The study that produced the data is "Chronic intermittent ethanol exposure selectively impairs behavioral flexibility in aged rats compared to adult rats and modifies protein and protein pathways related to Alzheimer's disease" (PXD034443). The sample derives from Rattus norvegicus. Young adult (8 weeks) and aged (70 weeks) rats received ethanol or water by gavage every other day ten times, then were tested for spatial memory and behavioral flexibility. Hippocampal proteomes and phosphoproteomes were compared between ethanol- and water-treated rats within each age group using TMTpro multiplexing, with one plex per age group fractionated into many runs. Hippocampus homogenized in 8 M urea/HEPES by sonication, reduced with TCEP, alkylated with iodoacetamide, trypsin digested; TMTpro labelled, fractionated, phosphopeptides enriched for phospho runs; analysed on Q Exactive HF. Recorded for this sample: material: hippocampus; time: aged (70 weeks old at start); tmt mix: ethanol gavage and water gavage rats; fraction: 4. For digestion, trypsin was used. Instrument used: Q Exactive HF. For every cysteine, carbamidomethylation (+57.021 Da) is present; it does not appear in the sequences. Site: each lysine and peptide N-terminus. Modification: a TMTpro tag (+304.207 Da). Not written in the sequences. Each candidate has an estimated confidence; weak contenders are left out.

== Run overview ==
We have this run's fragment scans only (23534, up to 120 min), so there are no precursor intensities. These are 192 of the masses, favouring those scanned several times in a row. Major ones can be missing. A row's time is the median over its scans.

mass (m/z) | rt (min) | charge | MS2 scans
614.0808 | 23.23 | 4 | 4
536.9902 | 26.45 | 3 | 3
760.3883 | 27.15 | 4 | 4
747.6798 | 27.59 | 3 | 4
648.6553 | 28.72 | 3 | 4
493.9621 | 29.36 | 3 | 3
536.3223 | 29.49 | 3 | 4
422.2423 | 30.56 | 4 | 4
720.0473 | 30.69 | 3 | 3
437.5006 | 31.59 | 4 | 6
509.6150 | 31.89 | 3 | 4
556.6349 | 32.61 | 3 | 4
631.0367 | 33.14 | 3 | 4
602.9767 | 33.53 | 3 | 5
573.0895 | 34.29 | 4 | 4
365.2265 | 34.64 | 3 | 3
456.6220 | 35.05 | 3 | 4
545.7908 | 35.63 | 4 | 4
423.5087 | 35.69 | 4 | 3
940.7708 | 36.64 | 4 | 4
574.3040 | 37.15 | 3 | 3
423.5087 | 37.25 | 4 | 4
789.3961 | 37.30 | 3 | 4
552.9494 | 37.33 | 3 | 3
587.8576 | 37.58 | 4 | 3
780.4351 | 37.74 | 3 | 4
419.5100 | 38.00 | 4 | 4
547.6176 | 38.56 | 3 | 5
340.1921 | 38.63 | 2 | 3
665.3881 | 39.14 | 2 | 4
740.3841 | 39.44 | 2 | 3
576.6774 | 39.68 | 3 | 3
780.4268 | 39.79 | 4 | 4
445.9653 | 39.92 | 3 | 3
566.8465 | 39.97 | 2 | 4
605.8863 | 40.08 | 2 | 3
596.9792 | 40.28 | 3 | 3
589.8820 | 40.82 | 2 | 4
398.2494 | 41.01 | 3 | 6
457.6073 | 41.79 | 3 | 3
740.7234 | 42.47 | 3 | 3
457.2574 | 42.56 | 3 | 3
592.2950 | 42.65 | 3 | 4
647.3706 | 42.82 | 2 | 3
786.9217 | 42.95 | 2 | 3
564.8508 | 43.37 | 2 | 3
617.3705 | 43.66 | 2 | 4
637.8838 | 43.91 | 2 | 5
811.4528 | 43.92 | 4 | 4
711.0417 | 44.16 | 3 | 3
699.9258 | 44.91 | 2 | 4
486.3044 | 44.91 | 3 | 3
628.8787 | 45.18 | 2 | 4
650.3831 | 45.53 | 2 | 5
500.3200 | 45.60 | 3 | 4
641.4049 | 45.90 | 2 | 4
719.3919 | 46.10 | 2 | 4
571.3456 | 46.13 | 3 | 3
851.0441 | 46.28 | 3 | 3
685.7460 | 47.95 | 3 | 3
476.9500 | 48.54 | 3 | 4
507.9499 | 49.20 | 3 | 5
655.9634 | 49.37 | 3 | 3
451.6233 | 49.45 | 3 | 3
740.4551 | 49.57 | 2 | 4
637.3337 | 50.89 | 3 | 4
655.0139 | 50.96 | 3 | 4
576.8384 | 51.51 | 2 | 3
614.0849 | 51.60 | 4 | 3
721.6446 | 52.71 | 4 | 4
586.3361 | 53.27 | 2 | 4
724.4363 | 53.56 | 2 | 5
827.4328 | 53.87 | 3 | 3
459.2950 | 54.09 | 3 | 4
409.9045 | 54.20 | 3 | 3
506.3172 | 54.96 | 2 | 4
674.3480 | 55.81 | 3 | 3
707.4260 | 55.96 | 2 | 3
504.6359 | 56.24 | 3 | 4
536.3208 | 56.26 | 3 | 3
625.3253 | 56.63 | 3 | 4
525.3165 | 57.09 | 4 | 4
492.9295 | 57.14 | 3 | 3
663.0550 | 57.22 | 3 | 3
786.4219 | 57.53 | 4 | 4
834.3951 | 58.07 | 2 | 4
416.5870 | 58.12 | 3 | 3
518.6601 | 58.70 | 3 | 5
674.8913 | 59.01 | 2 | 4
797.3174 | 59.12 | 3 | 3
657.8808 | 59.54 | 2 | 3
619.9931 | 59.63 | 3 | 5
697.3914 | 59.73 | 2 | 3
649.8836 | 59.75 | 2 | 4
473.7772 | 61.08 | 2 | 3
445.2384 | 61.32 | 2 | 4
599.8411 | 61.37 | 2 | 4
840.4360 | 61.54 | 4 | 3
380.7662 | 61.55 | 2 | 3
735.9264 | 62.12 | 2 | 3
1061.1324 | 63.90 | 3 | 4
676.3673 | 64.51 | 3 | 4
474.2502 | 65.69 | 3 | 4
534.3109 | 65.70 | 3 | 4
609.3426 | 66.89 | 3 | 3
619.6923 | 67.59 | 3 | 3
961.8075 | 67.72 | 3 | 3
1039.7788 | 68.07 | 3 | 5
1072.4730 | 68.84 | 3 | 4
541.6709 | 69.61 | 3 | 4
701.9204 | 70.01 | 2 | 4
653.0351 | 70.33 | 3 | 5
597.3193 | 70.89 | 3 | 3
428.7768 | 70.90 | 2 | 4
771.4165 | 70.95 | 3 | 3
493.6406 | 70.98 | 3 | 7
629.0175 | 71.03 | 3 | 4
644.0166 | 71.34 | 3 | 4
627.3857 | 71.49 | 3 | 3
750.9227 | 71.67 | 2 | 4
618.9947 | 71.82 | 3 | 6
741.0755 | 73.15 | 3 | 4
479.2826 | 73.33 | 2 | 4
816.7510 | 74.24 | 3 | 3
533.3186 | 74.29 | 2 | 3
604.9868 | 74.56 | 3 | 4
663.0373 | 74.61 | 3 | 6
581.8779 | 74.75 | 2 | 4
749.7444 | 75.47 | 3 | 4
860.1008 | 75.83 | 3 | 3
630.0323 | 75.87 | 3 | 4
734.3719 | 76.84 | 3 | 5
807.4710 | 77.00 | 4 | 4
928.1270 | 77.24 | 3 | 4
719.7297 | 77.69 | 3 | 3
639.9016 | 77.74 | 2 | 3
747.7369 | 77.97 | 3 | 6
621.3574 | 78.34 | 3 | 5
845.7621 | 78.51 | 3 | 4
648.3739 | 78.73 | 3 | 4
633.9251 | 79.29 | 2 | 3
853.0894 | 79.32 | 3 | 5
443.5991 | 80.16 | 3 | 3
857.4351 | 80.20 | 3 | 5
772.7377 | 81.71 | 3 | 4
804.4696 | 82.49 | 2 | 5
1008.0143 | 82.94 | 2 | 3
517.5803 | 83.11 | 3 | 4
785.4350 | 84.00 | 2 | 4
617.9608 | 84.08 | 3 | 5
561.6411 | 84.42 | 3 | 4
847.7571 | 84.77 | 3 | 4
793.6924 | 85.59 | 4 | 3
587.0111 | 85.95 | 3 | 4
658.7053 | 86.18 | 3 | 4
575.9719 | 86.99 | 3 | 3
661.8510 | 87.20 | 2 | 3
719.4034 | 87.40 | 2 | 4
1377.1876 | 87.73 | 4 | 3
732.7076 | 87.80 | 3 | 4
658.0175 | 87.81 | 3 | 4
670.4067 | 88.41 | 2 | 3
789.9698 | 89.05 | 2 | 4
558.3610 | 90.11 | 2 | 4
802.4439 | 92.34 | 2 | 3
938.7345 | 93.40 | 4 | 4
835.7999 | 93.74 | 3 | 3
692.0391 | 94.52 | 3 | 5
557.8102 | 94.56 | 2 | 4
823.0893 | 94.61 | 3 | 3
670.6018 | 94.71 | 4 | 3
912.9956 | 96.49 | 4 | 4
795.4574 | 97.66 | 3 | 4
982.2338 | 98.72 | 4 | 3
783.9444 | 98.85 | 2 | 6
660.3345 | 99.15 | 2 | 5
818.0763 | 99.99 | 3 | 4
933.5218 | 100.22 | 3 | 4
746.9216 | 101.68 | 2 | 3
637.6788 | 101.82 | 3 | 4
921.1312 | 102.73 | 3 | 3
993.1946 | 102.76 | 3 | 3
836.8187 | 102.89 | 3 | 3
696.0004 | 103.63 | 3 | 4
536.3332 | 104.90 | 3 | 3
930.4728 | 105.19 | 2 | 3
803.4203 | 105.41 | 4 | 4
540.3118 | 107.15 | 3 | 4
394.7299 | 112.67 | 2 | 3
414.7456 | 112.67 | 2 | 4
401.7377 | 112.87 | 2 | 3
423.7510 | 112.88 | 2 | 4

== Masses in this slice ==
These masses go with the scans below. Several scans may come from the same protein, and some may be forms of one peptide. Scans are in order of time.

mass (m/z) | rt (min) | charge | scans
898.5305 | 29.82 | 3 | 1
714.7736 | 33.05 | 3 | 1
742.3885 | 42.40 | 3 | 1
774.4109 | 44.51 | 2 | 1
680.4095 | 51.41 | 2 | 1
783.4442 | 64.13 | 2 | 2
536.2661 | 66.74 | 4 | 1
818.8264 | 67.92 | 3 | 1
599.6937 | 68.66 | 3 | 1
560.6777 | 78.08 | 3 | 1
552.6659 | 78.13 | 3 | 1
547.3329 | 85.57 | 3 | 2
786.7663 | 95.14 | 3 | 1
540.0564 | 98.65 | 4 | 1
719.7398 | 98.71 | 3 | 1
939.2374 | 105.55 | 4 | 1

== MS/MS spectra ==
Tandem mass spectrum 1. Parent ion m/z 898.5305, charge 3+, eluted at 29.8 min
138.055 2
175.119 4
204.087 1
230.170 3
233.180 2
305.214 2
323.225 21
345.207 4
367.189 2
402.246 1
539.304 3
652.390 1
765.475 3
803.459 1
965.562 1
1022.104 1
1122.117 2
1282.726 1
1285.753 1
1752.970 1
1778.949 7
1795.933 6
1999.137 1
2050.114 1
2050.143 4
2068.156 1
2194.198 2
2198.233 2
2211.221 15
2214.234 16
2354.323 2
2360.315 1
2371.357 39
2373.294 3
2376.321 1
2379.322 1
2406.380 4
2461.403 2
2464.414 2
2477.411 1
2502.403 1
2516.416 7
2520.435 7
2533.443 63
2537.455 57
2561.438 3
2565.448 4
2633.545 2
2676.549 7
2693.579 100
Hits: no confident match

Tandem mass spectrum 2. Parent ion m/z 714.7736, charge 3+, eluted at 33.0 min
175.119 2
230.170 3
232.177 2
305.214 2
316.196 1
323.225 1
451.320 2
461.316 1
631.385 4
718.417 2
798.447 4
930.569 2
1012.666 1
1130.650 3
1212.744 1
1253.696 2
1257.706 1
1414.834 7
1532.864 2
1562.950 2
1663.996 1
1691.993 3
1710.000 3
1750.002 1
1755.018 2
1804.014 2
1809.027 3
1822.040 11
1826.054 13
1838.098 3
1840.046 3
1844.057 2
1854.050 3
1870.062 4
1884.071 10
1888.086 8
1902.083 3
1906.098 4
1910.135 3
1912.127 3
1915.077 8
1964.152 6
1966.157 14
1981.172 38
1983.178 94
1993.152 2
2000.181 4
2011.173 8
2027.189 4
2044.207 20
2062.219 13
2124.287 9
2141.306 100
Hits:
1) RQEIVAEKEK, probable, 90%
Fragment ions:
y1 451.32
y3 1012.67
y5 1212.74
b1 461.32
b3 718.42
b5 930.57
b7 1130.65
b8 1562.95
b9 1691.99
y9-18 1664.00
cleaved tag 305.21

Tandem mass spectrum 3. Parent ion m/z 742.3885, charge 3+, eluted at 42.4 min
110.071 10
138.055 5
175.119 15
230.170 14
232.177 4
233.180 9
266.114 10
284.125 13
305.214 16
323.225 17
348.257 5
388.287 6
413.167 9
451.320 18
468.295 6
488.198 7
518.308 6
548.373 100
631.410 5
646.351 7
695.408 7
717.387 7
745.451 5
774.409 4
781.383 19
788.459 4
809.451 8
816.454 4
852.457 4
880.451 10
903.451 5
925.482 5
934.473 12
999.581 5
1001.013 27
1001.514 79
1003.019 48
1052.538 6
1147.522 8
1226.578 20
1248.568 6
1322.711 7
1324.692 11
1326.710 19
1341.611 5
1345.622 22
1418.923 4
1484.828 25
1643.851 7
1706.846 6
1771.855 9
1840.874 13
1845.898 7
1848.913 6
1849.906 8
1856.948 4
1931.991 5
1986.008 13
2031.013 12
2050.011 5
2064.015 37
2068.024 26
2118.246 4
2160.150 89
Hits:
1) M(ox)KDYESQSNPVFR, probable, 90%
Fragment ions:
y1 175.12
y4 518.31
y8 934.47
y10 1226.58
y11 1341.61
b3 999.58
b5^2 646.35
b9-64 1643.85
cleaved tag 305.21

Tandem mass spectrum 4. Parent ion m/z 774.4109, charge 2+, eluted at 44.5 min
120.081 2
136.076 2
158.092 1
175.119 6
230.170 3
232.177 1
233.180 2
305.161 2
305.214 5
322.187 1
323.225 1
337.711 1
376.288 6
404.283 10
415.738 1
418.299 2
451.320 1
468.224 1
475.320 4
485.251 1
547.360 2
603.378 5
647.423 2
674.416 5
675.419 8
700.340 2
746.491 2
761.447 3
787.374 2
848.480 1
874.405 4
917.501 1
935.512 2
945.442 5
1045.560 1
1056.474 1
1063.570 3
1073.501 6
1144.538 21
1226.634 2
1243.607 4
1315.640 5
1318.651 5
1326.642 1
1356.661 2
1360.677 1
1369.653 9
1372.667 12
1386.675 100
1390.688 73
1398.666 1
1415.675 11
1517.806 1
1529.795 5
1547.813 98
Hits:
1) VAQASSSQYFR, confident, 99%
Fragment ions:
y1 175.12
y2 322.19
y3 485.25
y5 700.34
y6 787.37
y7 874.41
y8 945.44
y9 1073.50
y10 1144.54
b1 404.28
b2 475.32
b3 603.38
b4 674.42
b5 761.45
b6 848.48
b7 935.51
b8 1063.57
b9 1226.63
y1-17 158.09
y2-17 305.16
y3-17 468.22
y9-17 1056.47
b7-18 917.50
b8-18 1045.56
a1 376.29
precursor 1547.81
immonium F 120.08
immonium Y 136.08
cleaved tag 305.21

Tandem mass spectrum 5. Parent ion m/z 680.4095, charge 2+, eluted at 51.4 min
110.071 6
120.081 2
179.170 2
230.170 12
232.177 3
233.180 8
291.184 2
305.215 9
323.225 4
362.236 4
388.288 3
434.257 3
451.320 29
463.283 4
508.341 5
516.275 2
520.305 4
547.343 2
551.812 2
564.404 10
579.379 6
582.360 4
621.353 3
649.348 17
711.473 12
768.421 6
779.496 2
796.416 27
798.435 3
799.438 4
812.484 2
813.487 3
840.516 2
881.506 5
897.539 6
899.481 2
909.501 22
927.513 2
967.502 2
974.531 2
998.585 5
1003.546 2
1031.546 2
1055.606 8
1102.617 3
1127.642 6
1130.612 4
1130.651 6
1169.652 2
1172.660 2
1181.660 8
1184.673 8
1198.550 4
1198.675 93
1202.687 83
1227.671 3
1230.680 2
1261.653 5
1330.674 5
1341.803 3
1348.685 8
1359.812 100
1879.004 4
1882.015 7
Hits:
1) GTGEFIK, confident, 99%
Fragment ions:
y1 451.32
y2 564.40
y3 711.47
y4 840.52
y5 897.54
y6 998.59
b1 362.24
b2 463.28
b3 520.31
b4 649.35
b5 796.42
b6 909.50
a4 621.35
a5 768.42
a6 881.51
precursor 1359.81
immonium F 120.08
cleaved tag 305.22

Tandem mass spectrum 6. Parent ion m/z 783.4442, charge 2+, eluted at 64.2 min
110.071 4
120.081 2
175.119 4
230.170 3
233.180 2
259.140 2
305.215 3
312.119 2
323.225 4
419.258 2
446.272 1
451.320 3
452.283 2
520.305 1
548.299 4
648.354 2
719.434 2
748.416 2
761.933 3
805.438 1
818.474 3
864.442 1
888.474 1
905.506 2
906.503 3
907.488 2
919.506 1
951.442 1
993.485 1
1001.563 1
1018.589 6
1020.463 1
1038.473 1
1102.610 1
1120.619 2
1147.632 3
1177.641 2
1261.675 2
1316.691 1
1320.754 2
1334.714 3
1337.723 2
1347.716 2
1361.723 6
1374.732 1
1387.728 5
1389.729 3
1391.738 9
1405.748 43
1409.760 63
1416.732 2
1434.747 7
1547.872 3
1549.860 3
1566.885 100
Hits:
1) NELSGTLTGLTR, probable, 90%
Fragment ions:
y1 175.12
y4 446.27
y8 818.47
y9 905.51
y10 1018.59
y11 1147.63
b1 419.26
b2 548.30
b4 748.42
b5 805.44
b8 1120.62
b9 1177.64
y2-17 259.14
b6-18 888.47
b7-18 1001.56
b8-18 1102.61
b11-17 1374.73
a2 520.31
cleaved tag 305.22

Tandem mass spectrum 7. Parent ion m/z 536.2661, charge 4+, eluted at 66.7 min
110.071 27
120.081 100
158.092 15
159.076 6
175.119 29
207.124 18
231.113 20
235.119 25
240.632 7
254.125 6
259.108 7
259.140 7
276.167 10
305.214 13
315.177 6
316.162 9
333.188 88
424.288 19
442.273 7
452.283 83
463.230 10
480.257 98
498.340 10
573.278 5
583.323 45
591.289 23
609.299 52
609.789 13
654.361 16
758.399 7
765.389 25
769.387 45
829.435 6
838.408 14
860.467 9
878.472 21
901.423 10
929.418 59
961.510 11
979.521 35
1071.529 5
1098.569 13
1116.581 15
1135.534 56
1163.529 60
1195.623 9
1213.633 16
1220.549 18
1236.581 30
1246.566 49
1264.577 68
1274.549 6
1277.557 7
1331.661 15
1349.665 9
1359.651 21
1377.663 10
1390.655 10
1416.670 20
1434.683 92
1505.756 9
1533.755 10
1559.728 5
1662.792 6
Hits:
1) FMADCPHTIGVEFGTR, confident, 99%
Fragment ions:
y1 175.12
y2 276.17
y3 333.19
y4 480.26
y4^2 240.63
y5 609.30
y7 765.39
y8 878.47
y9 979.52
y10 1116.58
y11 1213.63
y14 1559.73
b1 452.28
b2 583.32
b3 654.36
b4 769.39
b5 929.42
b7 1163.53
b8 1264.58
b9 1377.66
b10 1434.68
b11 1533.76
b12 1662.79
y1-17 158.09
y2-17 259.14
y3-18 315.18
y3-17 316.16
y4-17 463.23
y5-18 591.29
y8-18 860.47
y9-18 961.51
y10-18 1098.57
y11-18 1195.62
b8-18 1246.57
b9-18 1359.65
b10-18 1416.67
a1 424.29
a5 901.42
a7 1135.53
a8 1236.58
a9 1349.67
a11 1505.76
precursor^2 1071.53
internal GT 159.08
internal PH-28 207.12
internal PH 235.12
immonium H 110.07
immonium F 120.08
cleaved tag 305.21

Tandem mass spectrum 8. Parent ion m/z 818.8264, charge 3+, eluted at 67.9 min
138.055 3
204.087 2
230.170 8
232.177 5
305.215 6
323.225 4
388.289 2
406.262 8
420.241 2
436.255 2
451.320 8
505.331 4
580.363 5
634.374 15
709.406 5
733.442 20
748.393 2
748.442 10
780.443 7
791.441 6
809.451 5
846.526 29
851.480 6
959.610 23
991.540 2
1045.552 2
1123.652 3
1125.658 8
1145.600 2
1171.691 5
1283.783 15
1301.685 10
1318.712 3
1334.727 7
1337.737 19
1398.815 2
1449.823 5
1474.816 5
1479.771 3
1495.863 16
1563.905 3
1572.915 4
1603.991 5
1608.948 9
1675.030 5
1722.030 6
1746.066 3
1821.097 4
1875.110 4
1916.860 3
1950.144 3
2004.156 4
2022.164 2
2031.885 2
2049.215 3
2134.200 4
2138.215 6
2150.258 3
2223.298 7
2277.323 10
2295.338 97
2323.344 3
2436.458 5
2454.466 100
Hits:
1) TVEVLLPDKAAEEK, confident, 99%
Fragment ions:
y1 451.32
y2 580.36
y3 709.41
y4 780.44
y5 851.48
y6 1283.78
y7 1398.82
y8 1495.86
y8^2 748.44
y9 1608.95
y10 1722.03
y11 1821.10
y12 1950.14
y13 2049.22
b1 406.26
b2 505.33
b3 634.37
b4 733.44
b5 846.53
b6 959.61
b8 1171.69
b9 1603.99
b10 1675.03
b11 1746.07
b12 1875.11
b13 2004.16
precursor 2454.47
cleaved tag 305.22

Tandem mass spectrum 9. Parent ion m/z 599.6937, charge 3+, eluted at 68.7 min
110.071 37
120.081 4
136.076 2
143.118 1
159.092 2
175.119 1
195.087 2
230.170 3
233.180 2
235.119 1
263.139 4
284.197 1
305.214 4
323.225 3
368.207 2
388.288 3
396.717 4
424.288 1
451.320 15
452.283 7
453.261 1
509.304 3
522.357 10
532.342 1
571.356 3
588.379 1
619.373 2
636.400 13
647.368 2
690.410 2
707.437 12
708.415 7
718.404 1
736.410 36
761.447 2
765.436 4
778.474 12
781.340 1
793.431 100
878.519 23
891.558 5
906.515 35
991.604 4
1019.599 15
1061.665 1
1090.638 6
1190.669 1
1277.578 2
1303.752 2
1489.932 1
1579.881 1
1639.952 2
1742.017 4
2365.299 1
Hits:
1) FFHGLLAANAK, confident, 99%
Fragment ions:
y1 451.32
y2 522.36
y3 636.40
y4 707.44
y5 778.47
y6 891.56
y8 1061.67
b1 452.28
b3 736.41
b4 793.43
b5 906.52
b6 1019.60
b7 1090.64
y3-17 619.37
y4-17 690.41
y5-17 761.45
b3-18 718.40
a1 424.29
a2 571.36
a3 708.42
a4 765.44
a5 878.52
a6 991.60
internal HG 195.09
internal GLL 284.20
immonium H 110.07
immonium F 120.08
cleaved tag 305.21

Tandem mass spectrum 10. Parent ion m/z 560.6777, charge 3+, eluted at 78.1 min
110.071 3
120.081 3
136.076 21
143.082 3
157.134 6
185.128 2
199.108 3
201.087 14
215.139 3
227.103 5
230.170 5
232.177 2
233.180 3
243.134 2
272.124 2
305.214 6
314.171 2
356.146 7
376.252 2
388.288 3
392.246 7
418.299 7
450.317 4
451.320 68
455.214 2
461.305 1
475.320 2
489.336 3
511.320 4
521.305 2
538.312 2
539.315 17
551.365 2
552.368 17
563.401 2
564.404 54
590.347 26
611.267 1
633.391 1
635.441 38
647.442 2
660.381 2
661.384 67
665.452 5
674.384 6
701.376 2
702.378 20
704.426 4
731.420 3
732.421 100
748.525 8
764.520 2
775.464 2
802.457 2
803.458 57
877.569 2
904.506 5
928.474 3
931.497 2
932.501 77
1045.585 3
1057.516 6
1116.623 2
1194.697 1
Hits:
1) LGDAAAELAIK, confident, 99%
Fragment ions:
y1 451.32
y2 564.40
y3 635.44
y4 748.53
y5 877.57
b1 418.30
b2 475.32
b3 590.35
b4 661.38
b5 732.42
b6 803.46
b7 932.50
b8 1045.59
b9 1116.62
a4 633.39
a5 704.43
a6 775.46
a7 904.51
internal AA 143.08
internal LA-28 157.13
internal LA 185.13
internal AE 201.09
internal EL-28 215.14
internal EL 243.13
internal AAE 272.12
internal AEL 314.17
cleaved tag 305.21

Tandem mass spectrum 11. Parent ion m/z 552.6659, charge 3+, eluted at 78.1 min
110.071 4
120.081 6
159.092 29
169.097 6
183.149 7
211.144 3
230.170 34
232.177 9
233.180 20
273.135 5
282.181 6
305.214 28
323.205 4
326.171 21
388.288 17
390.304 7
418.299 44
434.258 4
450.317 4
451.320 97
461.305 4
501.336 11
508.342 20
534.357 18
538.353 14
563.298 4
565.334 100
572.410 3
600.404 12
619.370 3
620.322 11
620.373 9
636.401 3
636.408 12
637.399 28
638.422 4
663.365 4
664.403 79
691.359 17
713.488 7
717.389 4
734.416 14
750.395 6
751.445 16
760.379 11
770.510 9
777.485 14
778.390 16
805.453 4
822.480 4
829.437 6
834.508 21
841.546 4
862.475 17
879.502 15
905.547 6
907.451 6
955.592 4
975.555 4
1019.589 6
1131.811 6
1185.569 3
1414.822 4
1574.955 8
Hits:
1) IM(ox)VLGANWK, confident, 99%
Fragment ions:
y1 451.32
y2 637.40
y3 751.45
y4 822.48
y5 879.50
b1 418.30
b2 565.33
b3 664.40
b4 777.49
b5 834.51
b6 905.55
b7 1019.59
y2-17 620.37
y3-17 734.42
y4-17 805.45
y5-17 862.48
y6-17 975.56
b2-64 501.34
b3-64 600.40
b4-64 713.49
b5-64 770.51
b6-64 841.55
b7-64 955.59
a1 390.30
a3 636.41
immonium W 159.09
cleaved tag 305.21

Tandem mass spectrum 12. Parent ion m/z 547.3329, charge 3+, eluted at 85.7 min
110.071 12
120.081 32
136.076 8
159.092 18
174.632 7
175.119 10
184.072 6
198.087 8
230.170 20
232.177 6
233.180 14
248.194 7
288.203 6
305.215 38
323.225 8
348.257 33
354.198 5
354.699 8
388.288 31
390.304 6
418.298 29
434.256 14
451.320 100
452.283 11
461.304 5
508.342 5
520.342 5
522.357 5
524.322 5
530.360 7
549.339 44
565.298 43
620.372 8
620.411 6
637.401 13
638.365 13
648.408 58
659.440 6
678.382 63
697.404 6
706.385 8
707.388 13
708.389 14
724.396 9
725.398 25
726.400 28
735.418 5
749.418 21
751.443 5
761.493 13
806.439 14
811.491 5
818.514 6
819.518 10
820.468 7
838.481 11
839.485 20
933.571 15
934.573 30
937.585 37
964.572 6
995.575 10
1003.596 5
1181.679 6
Relative to scan 11, the neutral mass is about 16.00 Da lighter. The peaks in common include that scan's b1, y1, y2 and y3. Moved by the same mass: scan 11's b2 to 549.34, b3 to 648.41, b4 to 761.49, b5 to 818.51, b7 to 1003.60.
Hits:
1) IMVLGANWK, confident, 99%
Fragment ions:
y1 451.32
y2 637.40
y3 751.44
b1 418.30
b2 549.34
b3 648.41
b4 761.49
b5 818.51
b7 1003.60
y2-17 620.37
a1 390.30
a3 620.41
immonium W 159.09
cleaved tag 305.22

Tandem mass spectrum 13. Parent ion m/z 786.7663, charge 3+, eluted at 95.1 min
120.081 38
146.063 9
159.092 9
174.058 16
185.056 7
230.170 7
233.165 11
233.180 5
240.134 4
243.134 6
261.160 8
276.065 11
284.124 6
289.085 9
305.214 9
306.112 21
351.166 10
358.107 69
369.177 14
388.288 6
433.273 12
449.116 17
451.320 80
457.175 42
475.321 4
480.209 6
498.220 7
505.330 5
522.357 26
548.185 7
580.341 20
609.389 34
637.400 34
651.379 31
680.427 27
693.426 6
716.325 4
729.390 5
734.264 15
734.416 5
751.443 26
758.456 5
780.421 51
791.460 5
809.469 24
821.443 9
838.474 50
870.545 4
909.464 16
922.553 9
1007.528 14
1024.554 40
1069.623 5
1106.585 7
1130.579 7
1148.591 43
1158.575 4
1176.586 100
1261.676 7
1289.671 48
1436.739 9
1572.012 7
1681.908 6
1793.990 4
Hits:
1) QFAEEN(-nh3)GLLFLEASAK, likely, 70%
Fragment ions:
y1 451.32
y2 522.36
y3 609.39
y4 680.43
y5 809.47
y6 922.55
y7 1069.62
b1 433.27
b2 580.34
b3 651.38
b4 780.42
b5 909.46
b8 1176.59
b9 1289.67
b10 1436.74
y2-17 505.33
y5-18 791.46
b8-18 1158.58
a8 1148.59
a9 1261.68
internal LF-28 233.17
internal LE 243.13
internal LF 261.16
immonium F 120.08
cleaved tag 305.21

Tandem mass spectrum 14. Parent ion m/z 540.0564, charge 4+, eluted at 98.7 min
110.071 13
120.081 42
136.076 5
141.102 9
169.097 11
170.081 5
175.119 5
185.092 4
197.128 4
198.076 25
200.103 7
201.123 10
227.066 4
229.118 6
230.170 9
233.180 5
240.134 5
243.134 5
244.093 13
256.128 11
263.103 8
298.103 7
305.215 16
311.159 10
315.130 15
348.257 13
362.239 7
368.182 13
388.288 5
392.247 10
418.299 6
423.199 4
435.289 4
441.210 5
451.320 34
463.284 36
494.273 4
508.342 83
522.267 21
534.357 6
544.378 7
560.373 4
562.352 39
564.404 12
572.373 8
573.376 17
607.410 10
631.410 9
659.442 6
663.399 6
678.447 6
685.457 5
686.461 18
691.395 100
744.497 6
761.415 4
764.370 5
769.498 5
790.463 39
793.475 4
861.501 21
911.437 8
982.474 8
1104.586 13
Hits:
1) SAVEVAQDIFDAVGK, confident, 99%
Fragment ions:
y1 451.32
y2 508.34
y3 607.41
y4 678.45
y5 793.48
b1 392.25
b2 463.28
b3 562.35
b4 691.40
b5 790.46
b6 861.50
b8 1104.59
a2 435.29
a3 534.36
a4 663.40
internal AQ 200.10
internal VE-28 201.12
internal VE 229.12
internal QD 244.09
internal FD 263.10
internal AQD 315.13
immonium F 120.08
cleaved tag 305.22

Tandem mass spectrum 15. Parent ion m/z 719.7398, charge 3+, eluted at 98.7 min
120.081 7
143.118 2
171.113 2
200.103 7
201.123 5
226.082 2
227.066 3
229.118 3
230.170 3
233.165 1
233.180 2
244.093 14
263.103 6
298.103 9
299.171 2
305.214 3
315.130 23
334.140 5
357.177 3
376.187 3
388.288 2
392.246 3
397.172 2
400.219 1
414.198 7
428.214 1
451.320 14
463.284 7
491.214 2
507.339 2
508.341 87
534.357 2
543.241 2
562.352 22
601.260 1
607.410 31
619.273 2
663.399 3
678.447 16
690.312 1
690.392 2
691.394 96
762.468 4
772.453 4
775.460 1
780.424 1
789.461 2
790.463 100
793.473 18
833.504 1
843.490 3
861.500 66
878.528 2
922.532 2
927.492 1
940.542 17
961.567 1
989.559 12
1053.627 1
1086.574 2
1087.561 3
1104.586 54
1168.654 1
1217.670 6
The same neutral mass as scan 14, in a different charge state and at about the same time. The peaks in common include scan 14's b5, b6, b8, y1, y2, y3, y4 and y5.
Hits:
1) SAVEVAQDIFDAVGK, confident, 99%
Fragment ions:
y1 451.32
y2 508.34
y3 607.41
y4 678.45
y5 793.47
y6 940.54
y7 1053.63
y8 1168.65
b1 392.25
b2 463.28
b3 562.35
b4 691.39
b5 790.46
b6 861.50
b7 989.56
b8 1104.59
b9 1217.67
y5-18 775.46
y6-18 922.53
b5-18 772.45
b6-18 843.49
b8-18 1086.57
b8-17 1087.56
a3 534.36
a4 663.40
a5 762.47
a6 833.50
a7 961.57
internal AV-28 143.12
internal AV 171.11
internal AQ 200.10
internal VE-28 201.12
internal VE 229.12
internal QD 244.09
internal FD 263.10
internal VAQ 299.17
internal AQD 315.13
internal FDA 334.14
internal QDI 357.18
internal DIF 376.19
internal VAQD 414.20
internal EVAQ 428.21
internal DIFD 491.21
immonium F 120.08
cleaved tag 305.21

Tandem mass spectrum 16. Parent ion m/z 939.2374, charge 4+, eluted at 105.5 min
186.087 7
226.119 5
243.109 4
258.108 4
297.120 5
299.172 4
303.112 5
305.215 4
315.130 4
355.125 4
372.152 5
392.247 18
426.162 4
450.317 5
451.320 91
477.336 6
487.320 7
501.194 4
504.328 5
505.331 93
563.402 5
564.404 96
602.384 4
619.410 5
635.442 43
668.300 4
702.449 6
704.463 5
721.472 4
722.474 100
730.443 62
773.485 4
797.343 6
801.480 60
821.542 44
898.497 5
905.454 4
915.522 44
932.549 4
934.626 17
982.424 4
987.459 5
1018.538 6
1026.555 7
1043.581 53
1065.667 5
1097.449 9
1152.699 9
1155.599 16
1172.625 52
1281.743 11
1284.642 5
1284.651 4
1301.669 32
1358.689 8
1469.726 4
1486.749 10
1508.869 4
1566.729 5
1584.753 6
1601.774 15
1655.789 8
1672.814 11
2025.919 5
Hits:
1) SLPQANQEEGQDACAASLANIESMLVSAIK, confident, 99%
Fragment ions:
y1 451.32
y2 564.40
y3 635.44
y4 722.47
y5 821.54
y6 934.63
y7 1065.67
y8 1152.70
y9 1281.74
y11 1508.87
b1 392.25
b2 505.33
b3 602.38
b4 730.44
b5 801.48
b6 915.52
b7 1043.58
b8 1172.63
b9 1301.67
b10 1358.69
b11 1486.75
b12 1601.77
b13 1672.81
y4-18 704.46
b2-18 487.32
b6-17 898.50
b7-17 1026.56
b8-17 1155.60
b9-17 1284.64
b11-17 1469.73
b12-17 1584.75
b13-17 1655.79
a2 477.34
a4 702.45
a5 773.49
internal AN 186.09
internal PQ 226.12
internal NQ 243.11
internal QE 258.11
internal EGQ-18 297.12
internal LAN 299.17
internal ACA 303.11
internal EGQ 315.13
internal NQE 372.15
internal NQEE 501.19
internal PQANQE 668.30
cleaved tag 305.22

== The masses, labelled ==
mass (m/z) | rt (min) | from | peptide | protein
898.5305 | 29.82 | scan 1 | unknown | -
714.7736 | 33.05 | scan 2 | RQEIVAEKEK | Coro1c
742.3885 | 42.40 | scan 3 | M(ox)KDYESQSNPVFR | Clcc1
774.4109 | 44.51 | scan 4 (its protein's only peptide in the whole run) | VAQASSSQYFR | Map3k5 (rests on one peptide)
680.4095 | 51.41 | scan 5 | GTGEFIK | Clcc1
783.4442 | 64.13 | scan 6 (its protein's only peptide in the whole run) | NELSGTLTGLTR | Tars3 (rests on one peptide)
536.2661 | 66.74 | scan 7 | FMADCPHTIGVEFGTR | Rab14
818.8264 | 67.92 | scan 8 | TVEVLLPDKAAEEK | Sec14l2
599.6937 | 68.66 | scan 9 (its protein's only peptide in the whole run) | FFHGLLAANAK | Hnmt (rests on one peptide)
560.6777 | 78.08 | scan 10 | LGDAAAELAIK | Mprip
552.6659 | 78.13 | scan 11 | IM(ox)VLGANWK | Sec14l2
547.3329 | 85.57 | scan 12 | IMVLGANWK | Sec14l2
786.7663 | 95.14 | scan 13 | QFAEEN(-nh3)GLLFLEASAK (uncertain) | Rab14, if the peptide is right
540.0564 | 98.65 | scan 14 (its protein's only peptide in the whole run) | SAVEVAQDIFDAVGK | Dhrs7b (rests on one peptide)
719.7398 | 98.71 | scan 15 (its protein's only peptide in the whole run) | SAVEVAQDIFDAVGK | Dhrs7b (rests on one peptide)
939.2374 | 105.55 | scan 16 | SLPQANQEEGQDACAASLANIESMLVSAIK | Mprip

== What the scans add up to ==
- Scans 3 and 5: 2 peptides of Chloride channel CLIC-like protein 1 (Clcc1, Q9WU61). These scans cover residues 86-98 and 318-324 of its 541 residues.
- Scans 8, 11 and 12: 2 peptides of SEC14-like protein 2 (Sec14l2, Q99MS0). These scans cover residues 217-225 and 380-393 of its 403 residues.
- Scans 10 and 16: 2 peptides of Myosin phosphatase Rho interacting protein (Mprip, A0A0G2JUR5). These scans cover residues 910-920 and 1487-1516 of its 2428 residues.